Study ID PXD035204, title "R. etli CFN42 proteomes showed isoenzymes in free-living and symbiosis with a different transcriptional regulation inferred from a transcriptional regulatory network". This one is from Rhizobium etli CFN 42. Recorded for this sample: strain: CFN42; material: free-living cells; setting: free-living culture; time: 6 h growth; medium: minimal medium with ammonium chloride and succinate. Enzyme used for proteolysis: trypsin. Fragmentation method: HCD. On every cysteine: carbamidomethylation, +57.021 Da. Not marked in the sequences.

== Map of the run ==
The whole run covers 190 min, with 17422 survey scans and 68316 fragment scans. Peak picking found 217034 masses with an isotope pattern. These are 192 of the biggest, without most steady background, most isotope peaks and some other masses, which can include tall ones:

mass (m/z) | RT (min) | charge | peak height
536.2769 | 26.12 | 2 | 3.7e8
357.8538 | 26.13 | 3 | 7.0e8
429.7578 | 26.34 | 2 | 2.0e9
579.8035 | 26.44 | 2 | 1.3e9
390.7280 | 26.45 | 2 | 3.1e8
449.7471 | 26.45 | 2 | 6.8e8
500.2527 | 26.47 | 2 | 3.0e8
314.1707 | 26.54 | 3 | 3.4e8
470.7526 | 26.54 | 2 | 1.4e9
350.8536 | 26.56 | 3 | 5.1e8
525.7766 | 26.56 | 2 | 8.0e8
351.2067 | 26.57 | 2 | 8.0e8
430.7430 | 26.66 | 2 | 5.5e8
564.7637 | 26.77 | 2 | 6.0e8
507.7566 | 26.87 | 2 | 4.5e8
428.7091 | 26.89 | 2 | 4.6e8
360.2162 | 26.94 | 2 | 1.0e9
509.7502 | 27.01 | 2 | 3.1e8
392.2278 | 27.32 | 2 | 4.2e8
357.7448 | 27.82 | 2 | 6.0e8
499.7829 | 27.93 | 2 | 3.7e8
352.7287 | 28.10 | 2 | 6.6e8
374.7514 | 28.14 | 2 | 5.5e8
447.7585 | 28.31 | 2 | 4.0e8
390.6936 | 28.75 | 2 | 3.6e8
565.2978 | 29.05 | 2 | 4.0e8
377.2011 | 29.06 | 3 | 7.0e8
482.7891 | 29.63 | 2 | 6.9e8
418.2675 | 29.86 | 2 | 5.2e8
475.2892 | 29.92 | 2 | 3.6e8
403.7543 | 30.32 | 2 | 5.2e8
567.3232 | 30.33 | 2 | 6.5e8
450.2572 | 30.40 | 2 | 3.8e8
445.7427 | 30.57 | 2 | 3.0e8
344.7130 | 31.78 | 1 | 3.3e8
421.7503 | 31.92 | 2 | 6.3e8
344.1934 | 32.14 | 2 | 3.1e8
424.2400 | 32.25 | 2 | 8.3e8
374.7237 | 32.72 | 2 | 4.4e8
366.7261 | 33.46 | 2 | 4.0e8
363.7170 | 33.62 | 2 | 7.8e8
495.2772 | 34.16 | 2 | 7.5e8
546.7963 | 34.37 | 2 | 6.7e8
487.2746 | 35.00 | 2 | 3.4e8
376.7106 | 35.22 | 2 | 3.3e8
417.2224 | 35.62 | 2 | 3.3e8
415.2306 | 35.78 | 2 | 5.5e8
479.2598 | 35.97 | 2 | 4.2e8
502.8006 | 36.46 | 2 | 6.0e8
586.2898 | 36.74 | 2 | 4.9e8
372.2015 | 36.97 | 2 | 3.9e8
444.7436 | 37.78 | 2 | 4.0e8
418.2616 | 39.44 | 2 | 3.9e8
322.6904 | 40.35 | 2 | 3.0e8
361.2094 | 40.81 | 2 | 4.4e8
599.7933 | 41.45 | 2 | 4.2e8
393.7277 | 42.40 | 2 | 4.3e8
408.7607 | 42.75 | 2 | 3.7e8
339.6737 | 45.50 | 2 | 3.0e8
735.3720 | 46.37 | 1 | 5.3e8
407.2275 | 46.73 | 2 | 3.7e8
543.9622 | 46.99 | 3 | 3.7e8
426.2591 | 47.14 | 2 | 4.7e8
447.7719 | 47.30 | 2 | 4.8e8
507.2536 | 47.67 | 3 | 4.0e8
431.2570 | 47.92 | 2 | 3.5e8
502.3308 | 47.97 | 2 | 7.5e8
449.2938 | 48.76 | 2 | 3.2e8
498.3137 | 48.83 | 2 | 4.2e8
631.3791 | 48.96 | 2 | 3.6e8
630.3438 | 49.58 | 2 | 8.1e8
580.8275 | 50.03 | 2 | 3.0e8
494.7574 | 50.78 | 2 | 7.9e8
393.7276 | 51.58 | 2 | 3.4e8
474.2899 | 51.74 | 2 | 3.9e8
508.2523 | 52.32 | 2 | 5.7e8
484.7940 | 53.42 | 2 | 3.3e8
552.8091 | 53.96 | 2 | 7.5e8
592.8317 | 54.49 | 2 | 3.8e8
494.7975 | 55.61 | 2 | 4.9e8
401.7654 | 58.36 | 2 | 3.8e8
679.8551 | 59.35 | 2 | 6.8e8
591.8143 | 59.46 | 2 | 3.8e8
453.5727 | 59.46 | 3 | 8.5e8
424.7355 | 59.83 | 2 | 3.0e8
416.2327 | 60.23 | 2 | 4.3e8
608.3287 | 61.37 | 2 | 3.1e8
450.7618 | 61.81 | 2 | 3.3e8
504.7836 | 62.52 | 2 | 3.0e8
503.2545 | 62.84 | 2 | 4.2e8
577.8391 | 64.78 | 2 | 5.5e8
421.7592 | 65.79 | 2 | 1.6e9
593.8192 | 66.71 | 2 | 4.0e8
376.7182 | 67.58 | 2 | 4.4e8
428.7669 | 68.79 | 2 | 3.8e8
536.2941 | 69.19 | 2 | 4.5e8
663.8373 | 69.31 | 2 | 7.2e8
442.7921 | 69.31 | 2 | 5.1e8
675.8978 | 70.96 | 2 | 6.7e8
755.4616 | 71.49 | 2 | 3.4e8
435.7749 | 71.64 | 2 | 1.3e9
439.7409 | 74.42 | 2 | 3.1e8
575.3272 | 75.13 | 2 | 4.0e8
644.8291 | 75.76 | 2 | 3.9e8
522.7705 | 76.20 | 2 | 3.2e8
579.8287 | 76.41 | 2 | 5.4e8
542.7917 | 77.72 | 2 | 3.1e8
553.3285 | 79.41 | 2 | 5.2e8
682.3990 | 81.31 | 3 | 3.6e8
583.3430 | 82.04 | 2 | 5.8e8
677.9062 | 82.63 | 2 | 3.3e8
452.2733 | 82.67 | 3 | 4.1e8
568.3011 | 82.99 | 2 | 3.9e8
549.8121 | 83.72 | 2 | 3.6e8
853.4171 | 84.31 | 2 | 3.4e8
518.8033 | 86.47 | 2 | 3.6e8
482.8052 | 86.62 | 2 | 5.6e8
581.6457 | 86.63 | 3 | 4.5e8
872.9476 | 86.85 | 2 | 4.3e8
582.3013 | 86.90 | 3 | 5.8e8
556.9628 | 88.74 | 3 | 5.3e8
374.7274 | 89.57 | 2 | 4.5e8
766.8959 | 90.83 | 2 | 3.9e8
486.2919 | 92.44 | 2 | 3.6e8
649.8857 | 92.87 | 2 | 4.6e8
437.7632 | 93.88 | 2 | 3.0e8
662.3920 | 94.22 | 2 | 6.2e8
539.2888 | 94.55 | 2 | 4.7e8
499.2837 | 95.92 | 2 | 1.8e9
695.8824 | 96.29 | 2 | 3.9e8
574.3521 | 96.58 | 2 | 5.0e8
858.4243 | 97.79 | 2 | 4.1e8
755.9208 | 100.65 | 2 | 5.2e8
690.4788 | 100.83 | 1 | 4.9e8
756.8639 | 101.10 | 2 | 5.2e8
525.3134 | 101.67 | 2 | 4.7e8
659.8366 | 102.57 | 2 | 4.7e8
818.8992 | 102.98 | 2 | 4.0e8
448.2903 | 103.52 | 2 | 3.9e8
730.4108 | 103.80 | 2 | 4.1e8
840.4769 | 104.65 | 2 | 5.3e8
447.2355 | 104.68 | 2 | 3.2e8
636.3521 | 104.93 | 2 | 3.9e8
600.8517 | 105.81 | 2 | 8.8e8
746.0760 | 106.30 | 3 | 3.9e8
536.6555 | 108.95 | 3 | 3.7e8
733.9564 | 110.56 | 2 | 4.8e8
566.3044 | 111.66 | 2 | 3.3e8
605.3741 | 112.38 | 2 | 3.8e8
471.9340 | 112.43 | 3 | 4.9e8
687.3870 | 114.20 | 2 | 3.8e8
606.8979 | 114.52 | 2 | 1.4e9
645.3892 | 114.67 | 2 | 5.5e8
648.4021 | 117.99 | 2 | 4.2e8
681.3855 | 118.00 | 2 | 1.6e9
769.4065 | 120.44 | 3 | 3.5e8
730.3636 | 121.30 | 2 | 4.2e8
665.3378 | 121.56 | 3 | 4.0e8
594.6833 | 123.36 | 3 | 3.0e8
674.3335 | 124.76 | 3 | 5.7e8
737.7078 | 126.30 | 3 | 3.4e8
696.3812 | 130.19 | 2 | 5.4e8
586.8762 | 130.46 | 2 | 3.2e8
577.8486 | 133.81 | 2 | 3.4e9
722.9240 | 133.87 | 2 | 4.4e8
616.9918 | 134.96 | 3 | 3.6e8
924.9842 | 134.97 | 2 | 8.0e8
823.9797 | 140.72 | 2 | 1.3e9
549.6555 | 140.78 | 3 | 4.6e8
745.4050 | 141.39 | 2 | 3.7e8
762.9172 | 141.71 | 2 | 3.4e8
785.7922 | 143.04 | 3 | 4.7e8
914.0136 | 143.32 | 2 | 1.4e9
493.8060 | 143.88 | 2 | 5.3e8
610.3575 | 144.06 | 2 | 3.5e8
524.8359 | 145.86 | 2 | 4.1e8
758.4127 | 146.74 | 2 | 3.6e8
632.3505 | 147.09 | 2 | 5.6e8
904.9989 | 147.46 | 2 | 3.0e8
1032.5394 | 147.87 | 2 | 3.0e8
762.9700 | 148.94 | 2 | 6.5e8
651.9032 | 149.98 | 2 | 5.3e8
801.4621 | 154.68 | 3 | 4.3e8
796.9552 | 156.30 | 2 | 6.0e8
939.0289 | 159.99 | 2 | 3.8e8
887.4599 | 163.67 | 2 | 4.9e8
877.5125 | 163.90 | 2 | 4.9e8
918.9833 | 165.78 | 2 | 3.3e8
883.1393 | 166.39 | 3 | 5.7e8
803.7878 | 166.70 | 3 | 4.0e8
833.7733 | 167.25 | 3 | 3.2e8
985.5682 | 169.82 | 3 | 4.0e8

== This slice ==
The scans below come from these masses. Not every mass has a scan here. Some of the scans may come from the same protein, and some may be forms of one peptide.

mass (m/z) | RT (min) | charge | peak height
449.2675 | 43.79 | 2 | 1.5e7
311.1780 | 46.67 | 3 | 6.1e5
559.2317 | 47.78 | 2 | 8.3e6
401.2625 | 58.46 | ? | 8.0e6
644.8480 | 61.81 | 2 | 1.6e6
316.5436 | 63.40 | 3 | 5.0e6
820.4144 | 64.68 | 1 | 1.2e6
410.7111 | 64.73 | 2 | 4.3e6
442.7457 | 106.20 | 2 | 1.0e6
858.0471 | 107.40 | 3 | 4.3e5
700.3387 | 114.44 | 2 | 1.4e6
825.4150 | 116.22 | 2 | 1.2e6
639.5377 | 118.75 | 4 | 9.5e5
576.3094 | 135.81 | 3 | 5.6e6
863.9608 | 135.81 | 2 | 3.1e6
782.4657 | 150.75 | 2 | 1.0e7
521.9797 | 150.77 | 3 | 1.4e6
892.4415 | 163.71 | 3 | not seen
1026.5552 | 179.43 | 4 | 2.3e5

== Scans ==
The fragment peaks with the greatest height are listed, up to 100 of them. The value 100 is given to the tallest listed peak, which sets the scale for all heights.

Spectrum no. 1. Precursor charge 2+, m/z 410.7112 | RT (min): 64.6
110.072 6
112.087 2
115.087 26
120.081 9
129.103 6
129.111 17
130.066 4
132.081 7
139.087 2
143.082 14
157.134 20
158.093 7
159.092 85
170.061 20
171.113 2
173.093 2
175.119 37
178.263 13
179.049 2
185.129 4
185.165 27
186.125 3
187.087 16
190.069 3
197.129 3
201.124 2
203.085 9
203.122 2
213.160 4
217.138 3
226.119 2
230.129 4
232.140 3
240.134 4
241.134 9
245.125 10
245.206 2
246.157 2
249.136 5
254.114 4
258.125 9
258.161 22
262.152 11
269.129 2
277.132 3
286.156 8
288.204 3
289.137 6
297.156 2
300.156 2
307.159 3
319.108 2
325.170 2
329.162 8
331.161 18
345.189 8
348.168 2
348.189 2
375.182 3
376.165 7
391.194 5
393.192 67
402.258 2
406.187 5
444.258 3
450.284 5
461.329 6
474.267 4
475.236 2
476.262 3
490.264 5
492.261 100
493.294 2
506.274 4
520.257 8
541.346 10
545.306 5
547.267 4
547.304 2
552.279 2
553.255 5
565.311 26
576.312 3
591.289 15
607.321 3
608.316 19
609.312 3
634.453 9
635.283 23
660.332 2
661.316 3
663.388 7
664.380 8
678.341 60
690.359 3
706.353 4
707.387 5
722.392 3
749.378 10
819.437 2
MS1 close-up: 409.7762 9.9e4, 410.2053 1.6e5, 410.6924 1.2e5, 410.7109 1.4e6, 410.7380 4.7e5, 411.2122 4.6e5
Peak assignments:
mz,ion
175.119,y1 +R
262.152,y2 +S
393.192,y3 +M
492.261,y4 +V
678.341,y5 +W
749.378,y6 +A
143.082,b2 +AA
329.162,b3 +W
158.093,y1-NH3
245.125,y2-NH3
375.182,y3-H2O
376.165,y3-NH3
475.236,y4-NH3
660.332,y5-H2O
661.316,y5-NH3
331.161,y5-NH3^2+
115.087,a2
230.129,internal AW-CO
258.125,internal AW
258.161,internal WV-CO
286.156,internal WV
112.087,imm. R-NH3
159.092,imm. W
Likeliest peptide: AAWVMSR 99%

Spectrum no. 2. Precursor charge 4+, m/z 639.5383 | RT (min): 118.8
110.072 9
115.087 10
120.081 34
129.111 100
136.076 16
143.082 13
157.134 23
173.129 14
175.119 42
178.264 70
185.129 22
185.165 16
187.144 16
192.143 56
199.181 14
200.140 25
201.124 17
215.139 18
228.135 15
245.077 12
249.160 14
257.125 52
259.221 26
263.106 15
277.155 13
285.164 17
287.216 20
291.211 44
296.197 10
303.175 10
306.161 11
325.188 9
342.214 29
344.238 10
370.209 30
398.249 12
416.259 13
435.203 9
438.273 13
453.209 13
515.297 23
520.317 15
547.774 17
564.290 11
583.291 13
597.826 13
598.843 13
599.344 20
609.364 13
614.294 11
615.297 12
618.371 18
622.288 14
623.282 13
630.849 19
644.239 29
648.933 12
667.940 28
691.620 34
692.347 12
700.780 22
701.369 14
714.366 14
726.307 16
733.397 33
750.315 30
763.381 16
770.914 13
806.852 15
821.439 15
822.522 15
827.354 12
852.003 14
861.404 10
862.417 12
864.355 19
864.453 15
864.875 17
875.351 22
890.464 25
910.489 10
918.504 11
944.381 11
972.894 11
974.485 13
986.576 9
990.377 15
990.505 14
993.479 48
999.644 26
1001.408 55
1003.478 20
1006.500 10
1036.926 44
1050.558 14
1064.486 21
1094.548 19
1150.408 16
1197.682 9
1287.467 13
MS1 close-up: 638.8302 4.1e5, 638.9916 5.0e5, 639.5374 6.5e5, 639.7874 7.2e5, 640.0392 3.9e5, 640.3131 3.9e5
Peak assignments:
mz,ion
175.119,y1 +R
306.161,y2 +M
435.203,y3 +E
875.351,y7
990.377,y8 +N(deam)
1150.408,y9 +C
1287.467,y10 +H
644.239,y10^2+
700.780,y11^2+ +L
750.315,y12^2+ +V
806.852,y13^2+ +I
944.381,y15^2+ +CD
972.894,y16^2+ +G
648.933,y16^3+
1001.408,y17^2+ +G
667.940,y17^3+
1036.926,y18^2+ +A
691.620,y18^3+
143.082,b2 +AA
257.125,b3 +N
370.209,b4 +I
115.087,a2
342.214,a4
110.072,imm. H
Likeliest peptide: AANIIAGGCDIVLHCN(deam)GHMDEMR 99%

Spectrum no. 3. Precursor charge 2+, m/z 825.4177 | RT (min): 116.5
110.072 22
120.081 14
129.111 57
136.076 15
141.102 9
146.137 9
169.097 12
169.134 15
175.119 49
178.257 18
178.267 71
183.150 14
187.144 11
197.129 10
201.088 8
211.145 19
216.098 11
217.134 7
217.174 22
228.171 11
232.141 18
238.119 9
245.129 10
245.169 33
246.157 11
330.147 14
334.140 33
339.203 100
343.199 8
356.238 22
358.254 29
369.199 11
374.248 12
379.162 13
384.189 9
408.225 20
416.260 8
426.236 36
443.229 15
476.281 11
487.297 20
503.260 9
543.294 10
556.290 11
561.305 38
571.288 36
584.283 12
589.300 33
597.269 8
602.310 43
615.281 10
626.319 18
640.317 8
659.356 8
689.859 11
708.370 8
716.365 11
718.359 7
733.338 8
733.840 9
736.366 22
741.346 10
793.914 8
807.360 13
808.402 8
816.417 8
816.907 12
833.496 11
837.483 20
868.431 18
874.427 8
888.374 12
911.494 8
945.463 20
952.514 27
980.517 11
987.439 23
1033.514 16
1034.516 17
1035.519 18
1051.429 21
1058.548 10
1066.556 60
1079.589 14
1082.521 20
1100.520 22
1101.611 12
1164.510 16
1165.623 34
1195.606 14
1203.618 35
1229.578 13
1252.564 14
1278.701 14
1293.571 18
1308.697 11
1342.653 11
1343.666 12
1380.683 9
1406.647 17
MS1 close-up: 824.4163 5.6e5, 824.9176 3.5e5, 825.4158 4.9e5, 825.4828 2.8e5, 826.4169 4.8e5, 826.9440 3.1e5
Peak assignments:
mz,ion
175.119,y1 +R
476.281,y4 +SLT
837.483,y7 +YVV
952.514,y8 +D
1066.556,y9 +N
1203.618,y10 +H
602.310,y10^2+
716.365,y12^2+ +DL
334.140,b3 +FAD
584.283,b5 +LH
556.290,a5
816.417,parent-H2O^2+
816.907,parent-NH3^2+
110.072,imm. H
120.081,imm. F
136.076,imm. Y
Likeliest peptide: FADLHNDYVVSLTR 99%

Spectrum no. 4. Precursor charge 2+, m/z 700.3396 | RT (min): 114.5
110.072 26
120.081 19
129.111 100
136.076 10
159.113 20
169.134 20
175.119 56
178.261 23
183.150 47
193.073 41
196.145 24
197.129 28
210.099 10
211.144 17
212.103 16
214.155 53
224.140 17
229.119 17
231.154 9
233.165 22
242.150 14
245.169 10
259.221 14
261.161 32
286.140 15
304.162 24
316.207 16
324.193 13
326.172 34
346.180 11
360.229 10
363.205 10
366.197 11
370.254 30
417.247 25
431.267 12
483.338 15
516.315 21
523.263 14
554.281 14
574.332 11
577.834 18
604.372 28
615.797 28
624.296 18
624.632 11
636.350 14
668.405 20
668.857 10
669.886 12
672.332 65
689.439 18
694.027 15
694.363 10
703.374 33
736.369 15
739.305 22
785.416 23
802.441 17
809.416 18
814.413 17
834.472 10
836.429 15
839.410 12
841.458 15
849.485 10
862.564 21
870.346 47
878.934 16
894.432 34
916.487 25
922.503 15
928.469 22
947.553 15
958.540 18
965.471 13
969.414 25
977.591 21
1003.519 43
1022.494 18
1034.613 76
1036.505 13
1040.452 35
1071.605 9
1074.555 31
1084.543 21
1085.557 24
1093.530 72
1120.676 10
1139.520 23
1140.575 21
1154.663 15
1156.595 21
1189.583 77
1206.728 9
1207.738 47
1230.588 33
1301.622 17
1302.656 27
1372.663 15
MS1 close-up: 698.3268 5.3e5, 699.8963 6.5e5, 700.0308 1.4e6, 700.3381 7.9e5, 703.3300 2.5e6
Peak assignments:
mz,ion
175.119,y1 +R
739.305,y6
870.346,y7 +M
969.414,y8 +V
1040.452,y9 +A
1139.520,y10 +V
261.161,b2 +FL
360.229,b3 +V
431.267,b4 +A
233.165,a2
120.081,imm. F
Likeliest peptide: FLVAVMSSETCR 90%

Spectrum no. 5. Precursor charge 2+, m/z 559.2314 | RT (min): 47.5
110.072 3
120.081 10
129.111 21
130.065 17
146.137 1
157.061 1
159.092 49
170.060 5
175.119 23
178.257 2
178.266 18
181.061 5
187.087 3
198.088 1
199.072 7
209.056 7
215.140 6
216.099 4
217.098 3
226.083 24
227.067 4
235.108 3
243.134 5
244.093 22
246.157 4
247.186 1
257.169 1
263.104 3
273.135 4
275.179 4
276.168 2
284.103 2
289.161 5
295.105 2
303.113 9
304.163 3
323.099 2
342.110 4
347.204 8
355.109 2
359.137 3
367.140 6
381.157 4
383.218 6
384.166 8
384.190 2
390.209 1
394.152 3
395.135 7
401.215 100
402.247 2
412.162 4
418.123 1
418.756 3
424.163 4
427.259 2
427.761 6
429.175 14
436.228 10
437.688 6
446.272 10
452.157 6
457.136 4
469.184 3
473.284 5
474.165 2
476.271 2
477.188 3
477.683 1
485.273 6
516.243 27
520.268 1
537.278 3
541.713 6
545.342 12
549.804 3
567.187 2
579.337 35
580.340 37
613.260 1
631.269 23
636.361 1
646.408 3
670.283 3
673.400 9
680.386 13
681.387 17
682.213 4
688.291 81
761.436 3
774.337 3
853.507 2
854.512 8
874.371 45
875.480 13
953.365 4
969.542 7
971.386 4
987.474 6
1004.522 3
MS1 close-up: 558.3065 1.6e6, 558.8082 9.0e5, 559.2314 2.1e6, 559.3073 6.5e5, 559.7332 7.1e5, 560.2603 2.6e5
Peak assignments:
mz,ion
175.119,y1 +R
304.163,y2 +E
401.215,y3 +P
516.243,y4 +D
631.269,y5 +D
688.291,y6 +G
874.371,y7 +W
437.688,y7^2+
244.093,b2 +EN
384.190,y3-NH3
613.260,y5-H2O
670.283,y6-H2O
429.175,y7-NH3^2+
971.386,y8-NH3
226.083,b2-H2O
227.067,b2-NH3
412.162,b3-H2O
469.184,b4-H2O
216.099,a2
359.137,internal WGD
474.165,internal WGDD
159.092,imm. W
Likeliest peptide: ENWGDDPER 99%

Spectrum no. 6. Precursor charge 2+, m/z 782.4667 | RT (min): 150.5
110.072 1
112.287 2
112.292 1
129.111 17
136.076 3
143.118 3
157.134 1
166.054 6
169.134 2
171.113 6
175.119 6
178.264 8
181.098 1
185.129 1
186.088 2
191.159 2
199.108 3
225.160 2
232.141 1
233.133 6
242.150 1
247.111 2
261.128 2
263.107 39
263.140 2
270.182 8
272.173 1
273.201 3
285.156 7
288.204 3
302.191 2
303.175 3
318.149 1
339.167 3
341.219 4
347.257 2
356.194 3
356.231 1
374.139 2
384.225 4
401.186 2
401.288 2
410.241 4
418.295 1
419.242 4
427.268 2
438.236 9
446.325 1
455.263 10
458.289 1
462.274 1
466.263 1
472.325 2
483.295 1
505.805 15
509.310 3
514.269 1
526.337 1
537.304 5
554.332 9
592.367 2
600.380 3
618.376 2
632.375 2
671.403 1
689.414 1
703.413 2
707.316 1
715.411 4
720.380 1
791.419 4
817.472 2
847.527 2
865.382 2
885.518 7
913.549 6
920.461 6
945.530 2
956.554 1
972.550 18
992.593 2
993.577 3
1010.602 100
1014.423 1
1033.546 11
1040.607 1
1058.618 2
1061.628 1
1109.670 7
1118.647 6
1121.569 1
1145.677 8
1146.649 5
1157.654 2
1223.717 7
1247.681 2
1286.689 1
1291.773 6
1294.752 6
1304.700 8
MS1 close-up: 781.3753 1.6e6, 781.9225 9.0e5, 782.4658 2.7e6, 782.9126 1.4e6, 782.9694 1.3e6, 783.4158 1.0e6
Peak assignments:
mz,ion
175.119,y1 +R
632.375,y6
703.413,y7 +A
913.549,y9 +PL
1010.602,y10 +P
505.805,y10^2+
1109.670,y11 +V
1223.717,y12 +N
1294.752,y13 +A
171.113,b2 +AV
270.182,b3 +V
341.219,b4 +A
455.263,b5 +N
554.332,b6 +V
992.593,y10-H2O
993.577,y10-NH3
438.236,b5-NH3
537.304,b6-NH3
972.550,b11-NH3
143.118,a2
427.268,a5
526.337,a6
157.134,internal LA-CO
185.129,internal LA
186.088,internal AN
242.150,internal LAG
285.156,internal VAN
384.225,internal VVAN
Likeliest peptide: AVVANVPPLAGLSLSR 99%
Probably mixed in: M(ox)IGTILEANNFLGR (2+), giving y2 232.141, b2 261.128, b3 318.149, y6 720.380, y7 791.419, y8 920.461, y9 1033.546, y11 1247.681, y12 1304.700

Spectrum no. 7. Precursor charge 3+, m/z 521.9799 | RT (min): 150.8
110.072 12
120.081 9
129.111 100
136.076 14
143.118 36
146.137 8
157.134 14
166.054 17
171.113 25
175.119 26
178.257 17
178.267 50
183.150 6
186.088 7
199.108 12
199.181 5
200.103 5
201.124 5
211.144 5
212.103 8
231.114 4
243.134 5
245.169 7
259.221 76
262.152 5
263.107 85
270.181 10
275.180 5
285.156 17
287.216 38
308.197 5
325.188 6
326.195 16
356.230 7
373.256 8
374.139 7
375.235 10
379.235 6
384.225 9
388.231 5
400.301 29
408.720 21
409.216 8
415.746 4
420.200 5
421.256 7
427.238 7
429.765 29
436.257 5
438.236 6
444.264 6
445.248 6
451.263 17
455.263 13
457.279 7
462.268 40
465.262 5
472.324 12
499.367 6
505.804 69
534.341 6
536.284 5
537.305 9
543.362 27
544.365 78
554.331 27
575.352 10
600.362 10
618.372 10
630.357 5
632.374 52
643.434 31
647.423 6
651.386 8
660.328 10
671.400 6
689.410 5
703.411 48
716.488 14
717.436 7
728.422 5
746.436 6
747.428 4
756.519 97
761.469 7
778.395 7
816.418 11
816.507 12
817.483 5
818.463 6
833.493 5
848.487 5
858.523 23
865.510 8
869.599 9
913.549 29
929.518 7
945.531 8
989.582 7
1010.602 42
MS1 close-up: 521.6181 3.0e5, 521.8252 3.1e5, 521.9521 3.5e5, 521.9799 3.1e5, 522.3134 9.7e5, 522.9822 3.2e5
Same neutral mass as scan 6, in a different charge state and at about the same time. Recurring here: that scan's b5, b6, y1, y6, y7, y9, y10 and y10^2+.
Peak assignments:
mz,ion
175.119,y1 +R
262.152,y2 +S
375.235,y3 +L
462.268,y4 +S
575.352,y5 +L
632.374,y6 +G
703.411,y7 +A
913.549,y9 +PL
457.279,y9^2+
1010.602,y10 +P
505.804,y10^2+
171.113,b2 +AV
270.181,b3 +V
455.263,b5 +AN
554.331,b6 +V
651.386,b7 +P
989.582,b11
438.236,b5-NH3
537.305,b6-NH3
143.118,a2
285.156,internal VAN
308.197,internal PPL
379.235,internal PPLA
384.225,internal VVAN
436.257,internal PPLAG
Likeliest peptide: AVVANVPPLAGLSLSR 99%

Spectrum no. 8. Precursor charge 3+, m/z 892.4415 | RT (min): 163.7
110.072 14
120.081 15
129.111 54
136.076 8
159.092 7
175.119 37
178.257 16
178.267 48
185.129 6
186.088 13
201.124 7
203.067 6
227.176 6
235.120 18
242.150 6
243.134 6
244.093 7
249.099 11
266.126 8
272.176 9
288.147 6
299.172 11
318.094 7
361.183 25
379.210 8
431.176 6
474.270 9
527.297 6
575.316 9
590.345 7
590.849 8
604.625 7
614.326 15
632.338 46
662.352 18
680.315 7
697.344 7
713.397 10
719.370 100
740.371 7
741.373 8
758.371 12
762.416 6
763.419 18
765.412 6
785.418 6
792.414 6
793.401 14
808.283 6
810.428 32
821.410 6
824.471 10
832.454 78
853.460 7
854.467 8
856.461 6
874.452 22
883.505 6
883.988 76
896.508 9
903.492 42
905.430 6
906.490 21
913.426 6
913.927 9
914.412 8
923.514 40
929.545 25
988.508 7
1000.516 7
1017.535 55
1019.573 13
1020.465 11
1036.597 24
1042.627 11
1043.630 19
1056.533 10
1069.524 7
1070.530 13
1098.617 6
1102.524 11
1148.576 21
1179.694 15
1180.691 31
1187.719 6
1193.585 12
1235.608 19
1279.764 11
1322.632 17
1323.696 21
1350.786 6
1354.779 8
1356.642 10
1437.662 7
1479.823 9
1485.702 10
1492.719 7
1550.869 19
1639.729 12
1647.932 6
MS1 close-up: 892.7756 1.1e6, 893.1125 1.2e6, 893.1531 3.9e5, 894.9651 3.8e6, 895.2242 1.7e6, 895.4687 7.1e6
Peak assignments:
mz,ion
175.119,y1 +R
361.183,y3 +GE
474.270,y4 +I
575.316,y5 +T
632.338,y6 +G
719.370,y7 +S
832.454,y8 +L
903.492,y9 +A
1017.535,y10 +N
1148.576,y11 +M
1235.608,y12 +S
1322.632,y13 +S
1437.662,y14 +D
1639.729,y16 +SD
266.126,b2 +QH
379.210,b3 +I
697.344,b7
810.428,b8 +L
923.514,b9 +L
1036.597,b10 +L
614.326,y6-H2O
1000.516,y10-NH3
249.099,b2-NH3
680.315,b7-NH3
792.414,b8-H2O
793.401,b8-NH3
906.490,b9-NH3
1019.573,b10-NH3
913.426,b18-H2O^2+
913.927,b18-NH3^2+
185.129,internal AL
186.088,internal NA
201.124,internal LS
203.067,internal SD
227.176,internal LL
299.172,internal NAL
318.094,internal SDD
431.176,internal LSDD
110.072,imm. H
120.081,imm. F
Likeliest peptide: QHIGFGGLLLSDDSSMNALSGTIGER 99%

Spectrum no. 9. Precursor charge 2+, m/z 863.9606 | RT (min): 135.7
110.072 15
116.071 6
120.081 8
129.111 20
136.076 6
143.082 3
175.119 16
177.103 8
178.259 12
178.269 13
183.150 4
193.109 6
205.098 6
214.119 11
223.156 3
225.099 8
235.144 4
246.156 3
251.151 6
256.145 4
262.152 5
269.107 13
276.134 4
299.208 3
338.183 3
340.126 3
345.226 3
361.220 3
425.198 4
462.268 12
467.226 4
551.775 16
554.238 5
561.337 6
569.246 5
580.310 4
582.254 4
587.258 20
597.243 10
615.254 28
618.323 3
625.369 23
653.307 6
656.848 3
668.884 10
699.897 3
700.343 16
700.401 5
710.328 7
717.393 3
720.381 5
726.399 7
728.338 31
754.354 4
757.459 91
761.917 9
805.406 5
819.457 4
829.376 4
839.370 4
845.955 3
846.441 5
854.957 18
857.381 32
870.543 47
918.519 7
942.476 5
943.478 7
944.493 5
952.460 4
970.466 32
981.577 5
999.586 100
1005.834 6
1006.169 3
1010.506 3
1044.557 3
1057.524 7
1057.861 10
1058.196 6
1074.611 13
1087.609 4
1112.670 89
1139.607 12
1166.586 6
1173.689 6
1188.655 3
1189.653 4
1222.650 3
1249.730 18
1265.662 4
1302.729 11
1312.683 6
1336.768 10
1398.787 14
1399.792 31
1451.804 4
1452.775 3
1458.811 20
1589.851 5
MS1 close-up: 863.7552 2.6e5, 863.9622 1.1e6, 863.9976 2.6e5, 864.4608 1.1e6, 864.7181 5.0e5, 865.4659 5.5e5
Peak assignments:
mz,ion
175.119,y1 +R
262.152,y2 +S
361.220,y3 +V
462.268,y4 +T
561.337,y5 +V
757.459,y7 +PV
870.543,y8 +L
999.586,y9 +E
1112.670,y10 +L
1249.730,y11 +H
625.369,y11^2+
1336.768,y12 +S
668.884,y12^2+
726.399,y13^2+ +D
761.917,y14^2+ +A
205.098,b2 +GF
276.134,b3 +A
615.254,b6 +DSH
728.338,b7 +L
857.381,b8 +E
970.466,b9 +L
1166.586,b11 +PV
1265.662,b12 +V
981.577,y9-H2O
717.393,y13-H2O^2+
597.243,b6-H2O
710.328,b7-H2O
839.370,b8-H2O
952.460,b9-H2O
177.103,a2
587.258,a6
700.343,a7
942.476,a9
854.957,parent-H2O^2+
223.156,internal HL-CO
225.099,internal SH
251.151,internal HL
338.183,internal SHL
340.126,internal DSH
467.226,internal SHLE
110.072,imm. H
120.081,imm. F
Likeliest peptide: GFADSHLELPVVTVSR 99%

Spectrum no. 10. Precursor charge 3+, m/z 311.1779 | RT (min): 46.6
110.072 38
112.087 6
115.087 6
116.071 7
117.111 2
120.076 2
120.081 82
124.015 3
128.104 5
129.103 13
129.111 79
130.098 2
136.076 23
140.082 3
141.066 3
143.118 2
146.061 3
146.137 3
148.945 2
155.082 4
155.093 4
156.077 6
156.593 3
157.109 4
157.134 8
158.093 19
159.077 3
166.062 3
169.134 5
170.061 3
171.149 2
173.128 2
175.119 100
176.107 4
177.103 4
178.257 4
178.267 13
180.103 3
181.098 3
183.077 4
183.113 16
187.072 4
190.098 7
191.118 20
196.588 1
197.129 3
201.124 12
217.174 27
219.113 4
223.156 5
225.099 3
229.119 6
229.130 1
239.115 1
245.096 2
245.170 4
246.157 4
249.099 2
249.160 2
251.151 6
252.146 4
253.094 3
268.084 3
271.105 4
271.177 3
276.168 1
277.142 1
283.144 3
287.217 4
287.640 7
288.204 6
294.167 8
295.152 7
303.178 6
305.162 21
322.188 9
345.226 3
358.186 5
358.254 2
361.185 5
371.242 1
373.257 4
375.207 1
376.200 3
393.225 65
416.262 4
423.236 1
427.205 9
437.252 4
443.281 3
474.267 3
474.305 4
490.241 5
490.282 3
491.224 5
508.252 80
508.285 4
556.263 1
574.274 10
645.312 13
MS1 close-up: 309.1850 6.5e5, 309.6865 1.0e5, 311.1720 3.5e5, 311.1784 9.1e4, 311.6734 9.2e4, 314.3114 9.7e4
Peak assignments: none made
Likeliest peptide: none found

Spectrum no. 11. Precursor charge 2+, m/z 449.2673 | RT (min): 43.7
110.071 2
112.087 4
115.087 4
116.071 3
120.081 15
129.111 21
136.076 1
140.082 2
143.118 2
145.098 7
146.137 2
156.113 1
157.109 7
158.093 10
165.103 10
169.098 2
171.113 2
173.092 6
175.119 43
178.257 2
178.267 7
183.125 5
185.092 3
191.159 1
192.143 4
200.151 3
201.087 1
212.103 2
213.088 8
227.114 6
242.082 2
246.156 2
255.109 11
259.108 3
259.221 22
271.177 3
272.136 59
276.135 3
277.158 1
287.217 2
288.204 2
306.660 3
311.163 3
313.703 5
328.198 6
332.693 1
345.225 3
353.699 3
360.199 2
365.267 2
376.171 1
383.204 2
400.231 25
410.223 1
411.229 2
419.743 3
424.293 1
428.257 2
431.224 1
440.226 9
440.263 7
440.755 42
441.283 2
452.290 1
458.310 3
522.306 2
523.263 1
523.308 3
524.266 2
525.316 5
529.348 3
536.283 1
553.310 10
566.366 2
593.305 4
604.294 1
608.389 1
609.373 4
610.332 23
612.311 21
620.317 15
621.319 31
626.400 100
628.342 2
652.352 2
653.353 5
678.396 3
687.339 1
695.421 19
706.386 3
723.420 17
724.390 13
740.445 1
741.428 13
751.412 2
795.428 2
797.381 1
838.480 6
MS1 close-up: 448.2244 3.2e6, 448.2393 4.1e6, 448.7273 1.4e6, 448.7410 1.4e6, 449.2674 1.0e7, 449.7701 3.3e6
Peak assignments:
mz,ion
175.119,y1 +R
288.204,y2 +L
345.225,y3 +G
458.310,y4 +L
529.348,y5 +A
626.400,y6 +P
313.703,y6^2+
741.428,y7 +D
272.136,b2 +RD
440.226,b4 +PA
553.310,b5 +L
277.158,b5^2+
610.332,b6 +G
723.420,b7 +L
157.109,y1-H2O
158.093,y1-NH3
271.177,y2-NH3
328.198,y3-NH3
441.283,y4-NH3
609.373,y6-NH3
255.109,b2-NH3
212.103,b4-NH3^2+
536.283,b5-NH3
593.305,b6-NH3
706.386,b7-NH3
353.699,b7-NH3^2+
525.316,a5
695.421,a7
440.263,parent-H2O^2+
440.755,parent-NH3^2+
143.118,internal LG-CO
169.098,internal PA
171.113,internal LG
185.092,internal DP-CO
213.088,internal DP
452.290,internal PALGL
112.087,imm. R-NH3
Likeliest peptide: RDPALGLR 99%

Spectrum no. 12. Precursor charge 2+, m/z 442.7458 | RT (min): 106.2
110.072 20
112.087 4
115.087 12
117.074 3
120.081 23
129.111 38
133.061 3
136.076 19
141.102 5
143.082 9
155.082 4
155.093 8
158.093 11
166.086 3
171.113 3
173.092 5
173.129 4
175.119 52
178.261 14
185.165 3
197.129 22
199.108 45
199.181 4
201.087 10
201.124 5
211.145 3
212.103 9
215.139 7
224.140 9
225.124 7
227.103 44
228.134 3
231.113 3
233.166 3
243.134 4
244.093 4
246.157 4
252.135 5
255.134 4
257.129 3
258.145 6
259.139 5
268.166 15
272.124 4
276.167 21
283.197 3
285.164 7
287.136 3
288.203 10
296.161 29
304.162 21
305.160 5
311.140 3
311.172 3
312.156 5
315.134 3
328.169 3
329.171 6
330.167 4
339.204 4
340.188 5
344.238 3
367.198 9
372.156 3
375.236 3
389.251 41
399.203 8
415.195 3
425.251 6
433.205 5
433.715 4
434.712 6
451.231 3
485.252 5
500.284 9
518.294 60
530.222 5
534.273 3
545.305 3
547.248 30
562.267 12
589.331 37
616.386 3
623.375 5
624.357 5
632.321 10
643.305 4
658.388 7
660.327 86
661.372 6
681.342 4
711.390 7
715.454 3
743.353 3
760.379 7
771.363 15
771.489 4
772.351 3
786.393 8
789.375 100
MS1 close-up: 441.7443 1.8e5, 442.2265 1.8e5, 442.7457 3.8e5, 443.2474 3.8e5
Peak assignments:
mz,ion
175.119,y1 +R
276.167,y2 +T
389.251,y3 +I
518.294,y4 +E
589.331,y5 +A
225.124,b2 +(pyro)-QL
296.161,b3 +A
367.198,b4 +A
158.093,y1-NH3
259.139,y2-NH3
500.284,y4-H2O
197.129,a2
268.166,a3
339.204,a4
272.124,internal AAE
112.087,imm. R-NH3
Likeliest peptide: (pyro)-QLAAEITR 99%

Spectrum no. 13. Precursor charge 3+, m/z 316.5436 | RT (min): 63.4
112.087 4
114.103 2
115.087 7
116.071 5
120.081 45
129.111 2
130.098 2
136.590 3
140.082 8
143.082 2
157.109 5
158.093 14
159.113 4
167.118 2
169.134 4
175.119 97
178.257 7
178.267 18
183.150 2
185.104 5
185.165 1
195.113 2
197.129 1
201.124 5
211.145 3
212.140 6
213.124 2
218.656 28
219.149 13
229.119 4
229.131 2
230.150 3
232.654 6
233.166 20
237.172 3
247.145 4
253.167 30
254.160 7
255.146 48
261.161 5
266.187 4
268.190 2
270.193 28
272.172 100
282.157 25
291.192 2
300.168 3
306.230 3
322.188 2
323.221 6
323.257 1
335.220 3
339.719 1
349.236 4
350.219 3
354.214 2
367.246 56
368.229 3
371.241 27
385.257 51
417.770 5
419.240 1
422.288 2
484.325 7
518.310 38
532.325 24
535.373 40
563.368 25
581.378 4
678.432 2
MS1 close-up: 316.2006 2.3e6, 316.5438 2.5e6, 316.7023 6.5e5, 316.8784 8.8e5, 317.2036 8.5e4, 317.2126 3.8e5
Peak assignments:
mz,ion
175.119,y1 +R
272.172,y2 +P
136.590,y2^2+
385.257,y3 +L
484.325,y4 +V
581.378,y5 +P
291.192,y5^2+
678.432,y6 +P
339.719,y6^2+
417.770,y7^2+ +R
270.193,b2 +IR
367.246,b3 +P
232.654,b4^2+ +P
563.368,b5 +V
157.109,y1-H2O
158.093,y1-NH3
254.160,y2-H2O
255.146,y2-NH3
368.229,y3-NH3
253.167,b2-NH3
349.236,b3-H2O
350.219,b3-NH3
535.373,a5
167.118,internal PP-CO
169.134,internal PV-CO
183.150,internal LP-CO
195.113,internal PP
197.129,internal PV
211.145,internal LP
112.087,imm. R-NH3
Likeliest peptide: IRPPVLPR 99%

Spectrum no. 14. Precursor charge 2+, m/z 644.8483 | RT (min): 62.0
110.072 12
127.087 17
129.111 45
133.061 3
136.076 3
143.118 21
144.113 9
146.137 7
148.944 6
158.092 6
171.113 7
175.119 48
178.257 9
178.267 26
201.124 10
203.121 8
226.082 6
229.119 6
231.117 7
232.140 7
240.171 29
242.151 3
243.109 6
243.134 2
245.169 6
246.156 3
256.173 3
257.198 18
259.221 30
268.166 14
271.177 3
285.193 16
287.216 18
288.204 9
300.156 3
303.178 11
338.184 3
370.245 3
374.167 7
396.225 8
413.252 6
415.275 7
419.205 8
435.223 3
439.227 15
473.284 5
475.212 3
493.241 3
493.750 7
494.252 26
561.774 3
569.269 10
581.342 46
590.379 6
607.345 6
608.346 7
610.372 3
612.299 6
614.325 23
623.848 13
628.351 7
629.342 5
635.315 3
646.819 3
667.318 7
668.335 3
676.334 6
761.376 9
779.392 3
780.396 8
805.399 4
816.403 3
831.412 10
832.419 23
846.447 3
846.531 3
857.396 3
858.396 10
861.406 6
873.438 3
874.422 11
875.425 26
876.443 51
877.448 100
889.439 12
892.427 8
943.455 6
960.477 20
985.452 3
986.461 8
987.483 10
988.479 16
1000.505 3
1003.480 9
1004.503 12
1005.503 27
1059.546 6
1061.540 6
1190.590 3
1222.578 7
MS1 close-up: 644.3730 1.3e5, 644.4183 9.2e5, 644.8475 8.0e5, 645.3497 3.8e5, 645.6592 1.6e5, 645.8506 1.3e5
Peak assignments: none made
Likeliest peptide: no reliable match

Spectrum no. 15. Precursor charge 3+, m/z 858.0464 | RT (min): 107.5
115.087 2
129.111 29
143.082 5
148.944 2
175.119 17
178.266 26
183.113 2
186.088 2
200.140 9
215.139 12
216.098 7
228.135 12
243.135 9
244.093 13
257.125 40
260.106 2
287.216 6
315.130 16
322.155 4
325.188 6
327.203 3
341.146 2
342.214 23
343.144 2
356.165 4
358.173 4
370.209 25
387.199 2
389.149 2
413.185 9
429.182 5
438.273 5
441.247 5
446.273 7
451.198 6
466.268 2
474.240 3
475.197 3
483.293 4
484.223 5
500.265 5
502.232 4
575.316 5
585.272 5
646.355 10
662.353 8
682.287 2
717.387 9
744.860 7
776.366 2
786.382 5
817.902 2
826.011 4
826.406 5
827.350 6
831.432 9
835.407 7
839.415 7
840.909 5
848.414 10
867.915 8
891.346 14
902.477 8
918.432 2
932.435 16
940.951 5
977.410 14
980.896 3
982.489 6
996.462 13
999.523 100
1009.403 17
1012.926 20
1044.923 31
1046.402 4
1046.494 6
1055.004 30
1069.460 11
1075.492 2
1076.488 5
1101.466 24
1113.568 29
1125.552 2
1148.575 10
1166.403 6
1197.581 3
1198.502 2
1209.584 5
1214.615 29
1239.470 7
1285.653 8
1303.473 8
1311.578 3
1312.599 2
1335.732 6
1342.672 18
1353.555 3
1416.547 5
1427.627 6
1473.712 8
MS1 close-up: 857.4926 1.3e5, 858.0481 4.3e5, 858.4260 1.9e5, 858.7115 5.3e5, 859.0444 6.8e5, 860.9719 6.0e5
Peak assignments:
mz,ion
175.119,y1 +R
322.155,y2 +M(ox)
451.198,y3 +E
891.346,y7
1166.403,y9 +CN(deam)
1303.473,y10 +H
1416.547,y11 +L
980.896,y16^2+
1009.403,y17^2+ +G
1044.923,y18^2+ +A
1101.466,y19^2+ +I
143.082,b2 +AA
257.125,b3 +N
370.209,b4 +I
483.293,b5 +I
387.199,y3-CH4SO
827.350,y7-CH4SO
1239.470,y10-CH4SO
977.410,y17-CH4SO^2+
1012.926,y18-CH4SO^2+
1069.460,y19-CH4SO^2+
466.268,b5-NH3
115.087,a2
342.214,a4
186.088,internal AGG
389.149,internal CDI
Likeliest peptide: AANIIAGGCDIVLHCN(deam)GHMDEM(ox)R with an M+1 precursor 60%

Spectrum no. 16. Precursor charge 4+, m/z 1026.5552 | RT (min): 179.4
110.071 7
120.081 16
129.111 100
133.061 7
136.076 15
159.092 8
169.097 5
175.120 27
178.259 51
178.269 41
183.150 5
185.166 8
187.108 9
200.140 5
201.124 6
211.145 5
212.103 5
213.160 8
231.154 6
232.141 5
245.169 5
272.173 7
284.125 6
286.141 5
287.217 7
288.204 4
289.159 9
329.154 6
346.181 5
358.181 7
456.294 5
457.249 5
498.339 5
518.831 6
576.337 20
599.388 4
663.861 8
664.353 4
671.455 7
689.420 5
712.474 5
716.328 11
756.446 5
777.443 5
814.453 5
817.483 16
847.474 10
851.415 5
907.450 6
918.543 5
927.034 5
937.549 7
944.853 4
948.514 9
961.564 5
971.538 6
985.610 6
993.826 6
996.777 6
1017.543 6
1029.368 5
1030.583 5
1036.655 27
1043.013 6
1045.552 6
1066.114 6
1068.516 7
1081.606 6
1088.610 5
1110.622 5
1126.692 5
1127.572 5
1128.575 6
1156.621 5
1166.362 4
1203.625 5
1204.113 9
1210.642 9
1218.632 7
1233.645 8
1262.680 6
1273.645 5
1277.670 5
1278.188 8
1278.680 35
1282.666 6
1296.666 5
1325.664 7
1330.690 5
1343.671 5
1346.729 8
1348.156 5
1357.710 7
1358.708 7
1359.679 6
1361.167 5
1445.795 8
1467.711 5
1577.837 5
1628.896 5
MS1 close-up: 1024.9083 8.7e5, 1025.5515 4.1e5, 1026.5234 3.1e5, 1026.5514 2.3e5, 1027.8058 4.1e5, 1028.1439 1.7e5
Peak assignments: none made
Likeliest peptide: none found

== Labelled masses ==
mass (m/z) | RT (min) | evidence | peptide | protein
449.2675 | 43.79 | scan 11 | RDPALGLR | beta-N-acetylhexosaminidase (Q2K973)
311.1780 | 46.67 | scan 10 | no label | -
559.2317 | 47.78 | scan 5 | ENWGDDPER | era
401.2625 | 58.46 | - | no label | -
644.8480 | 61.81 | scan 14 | no label | -
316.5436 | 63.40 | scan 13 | IRPPVLPR | beta-N-acetylhexosaminidase (Q2K973)
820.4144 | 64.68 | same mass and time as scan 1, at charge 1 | AAWVMSR | beta-N-acetylhexosaminidase (Q2K973)
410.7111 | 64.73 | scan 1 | AAWVMSR | beta-N-acetylhexosaminidase (Q2K973)
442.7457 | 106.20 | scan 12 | (pyro)-QLAAEITR | era
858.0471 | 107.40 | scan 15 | AANIIAGGCDIVLHCN(deam)GHMDEM(ox)R with an M+1 precursor (uncertain) | beta-N-acetylhexosaminidase (Q2K973), if the peptide is right
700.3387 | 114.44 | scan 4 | FLVAVMSSETCR | Uncharacterized protein (A0AAN1BK64)
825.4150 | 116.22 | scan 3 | FADLHNDYVVSLTR | Uncharacterized protein (A0AAN1BK64)
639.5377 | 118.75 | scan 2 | AANIIAGGCDIVLHCN(deam)GHMDEMR | beta-N-acetylhexosaminidase (Q2K973)
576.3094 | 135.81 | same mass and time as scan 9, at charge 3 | GFADSHLELPVVTVSR | beta-N-acetylhexosaminidase (Q2K973)
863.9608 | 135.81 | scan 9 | GFADSHLELPVVTVSR | beta-N-acetylhexosaminidase (Q2K973)
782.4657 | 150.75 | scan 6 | AVVANVPPLAGLSLSR | beta-N-acetylhexosaminidase (Q2K973)
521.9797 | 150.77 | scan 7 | AVVANVPPLAGLSLSR | beta-N-acetylhexosaminidase (Q2K973)
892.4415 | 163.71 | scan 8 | QHIGFGGLLLSDDSSMNALSGTIGER | beta-N-acetylhexosaminidase (Q2K973)
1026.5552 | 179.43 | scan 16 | no label | -

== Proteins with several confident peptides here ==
- Scans 1, 2, 6, 7, 8, 9, 11 and 13: 7 peptides of beta-N-acetylhexosaminidase (RHE_CH01820, Q2K973). These scans cover residues 93-100, 113-127, 198-213 and 262-326 of its 356 residues. Scan 15 may belong here too.
- Scans 3 and 4: 2 peptides of Uncharacterized protein (NXC12_PC00129, A0AAN1BK64). These scans cover residues 73-86 and 133-144 of its 195 residues.
- Scans 5 and 12: 2 peptides of GTPase Era (era, Q2KAE2). These scans cover residues 204-211 and 295-303 of its 313 residues.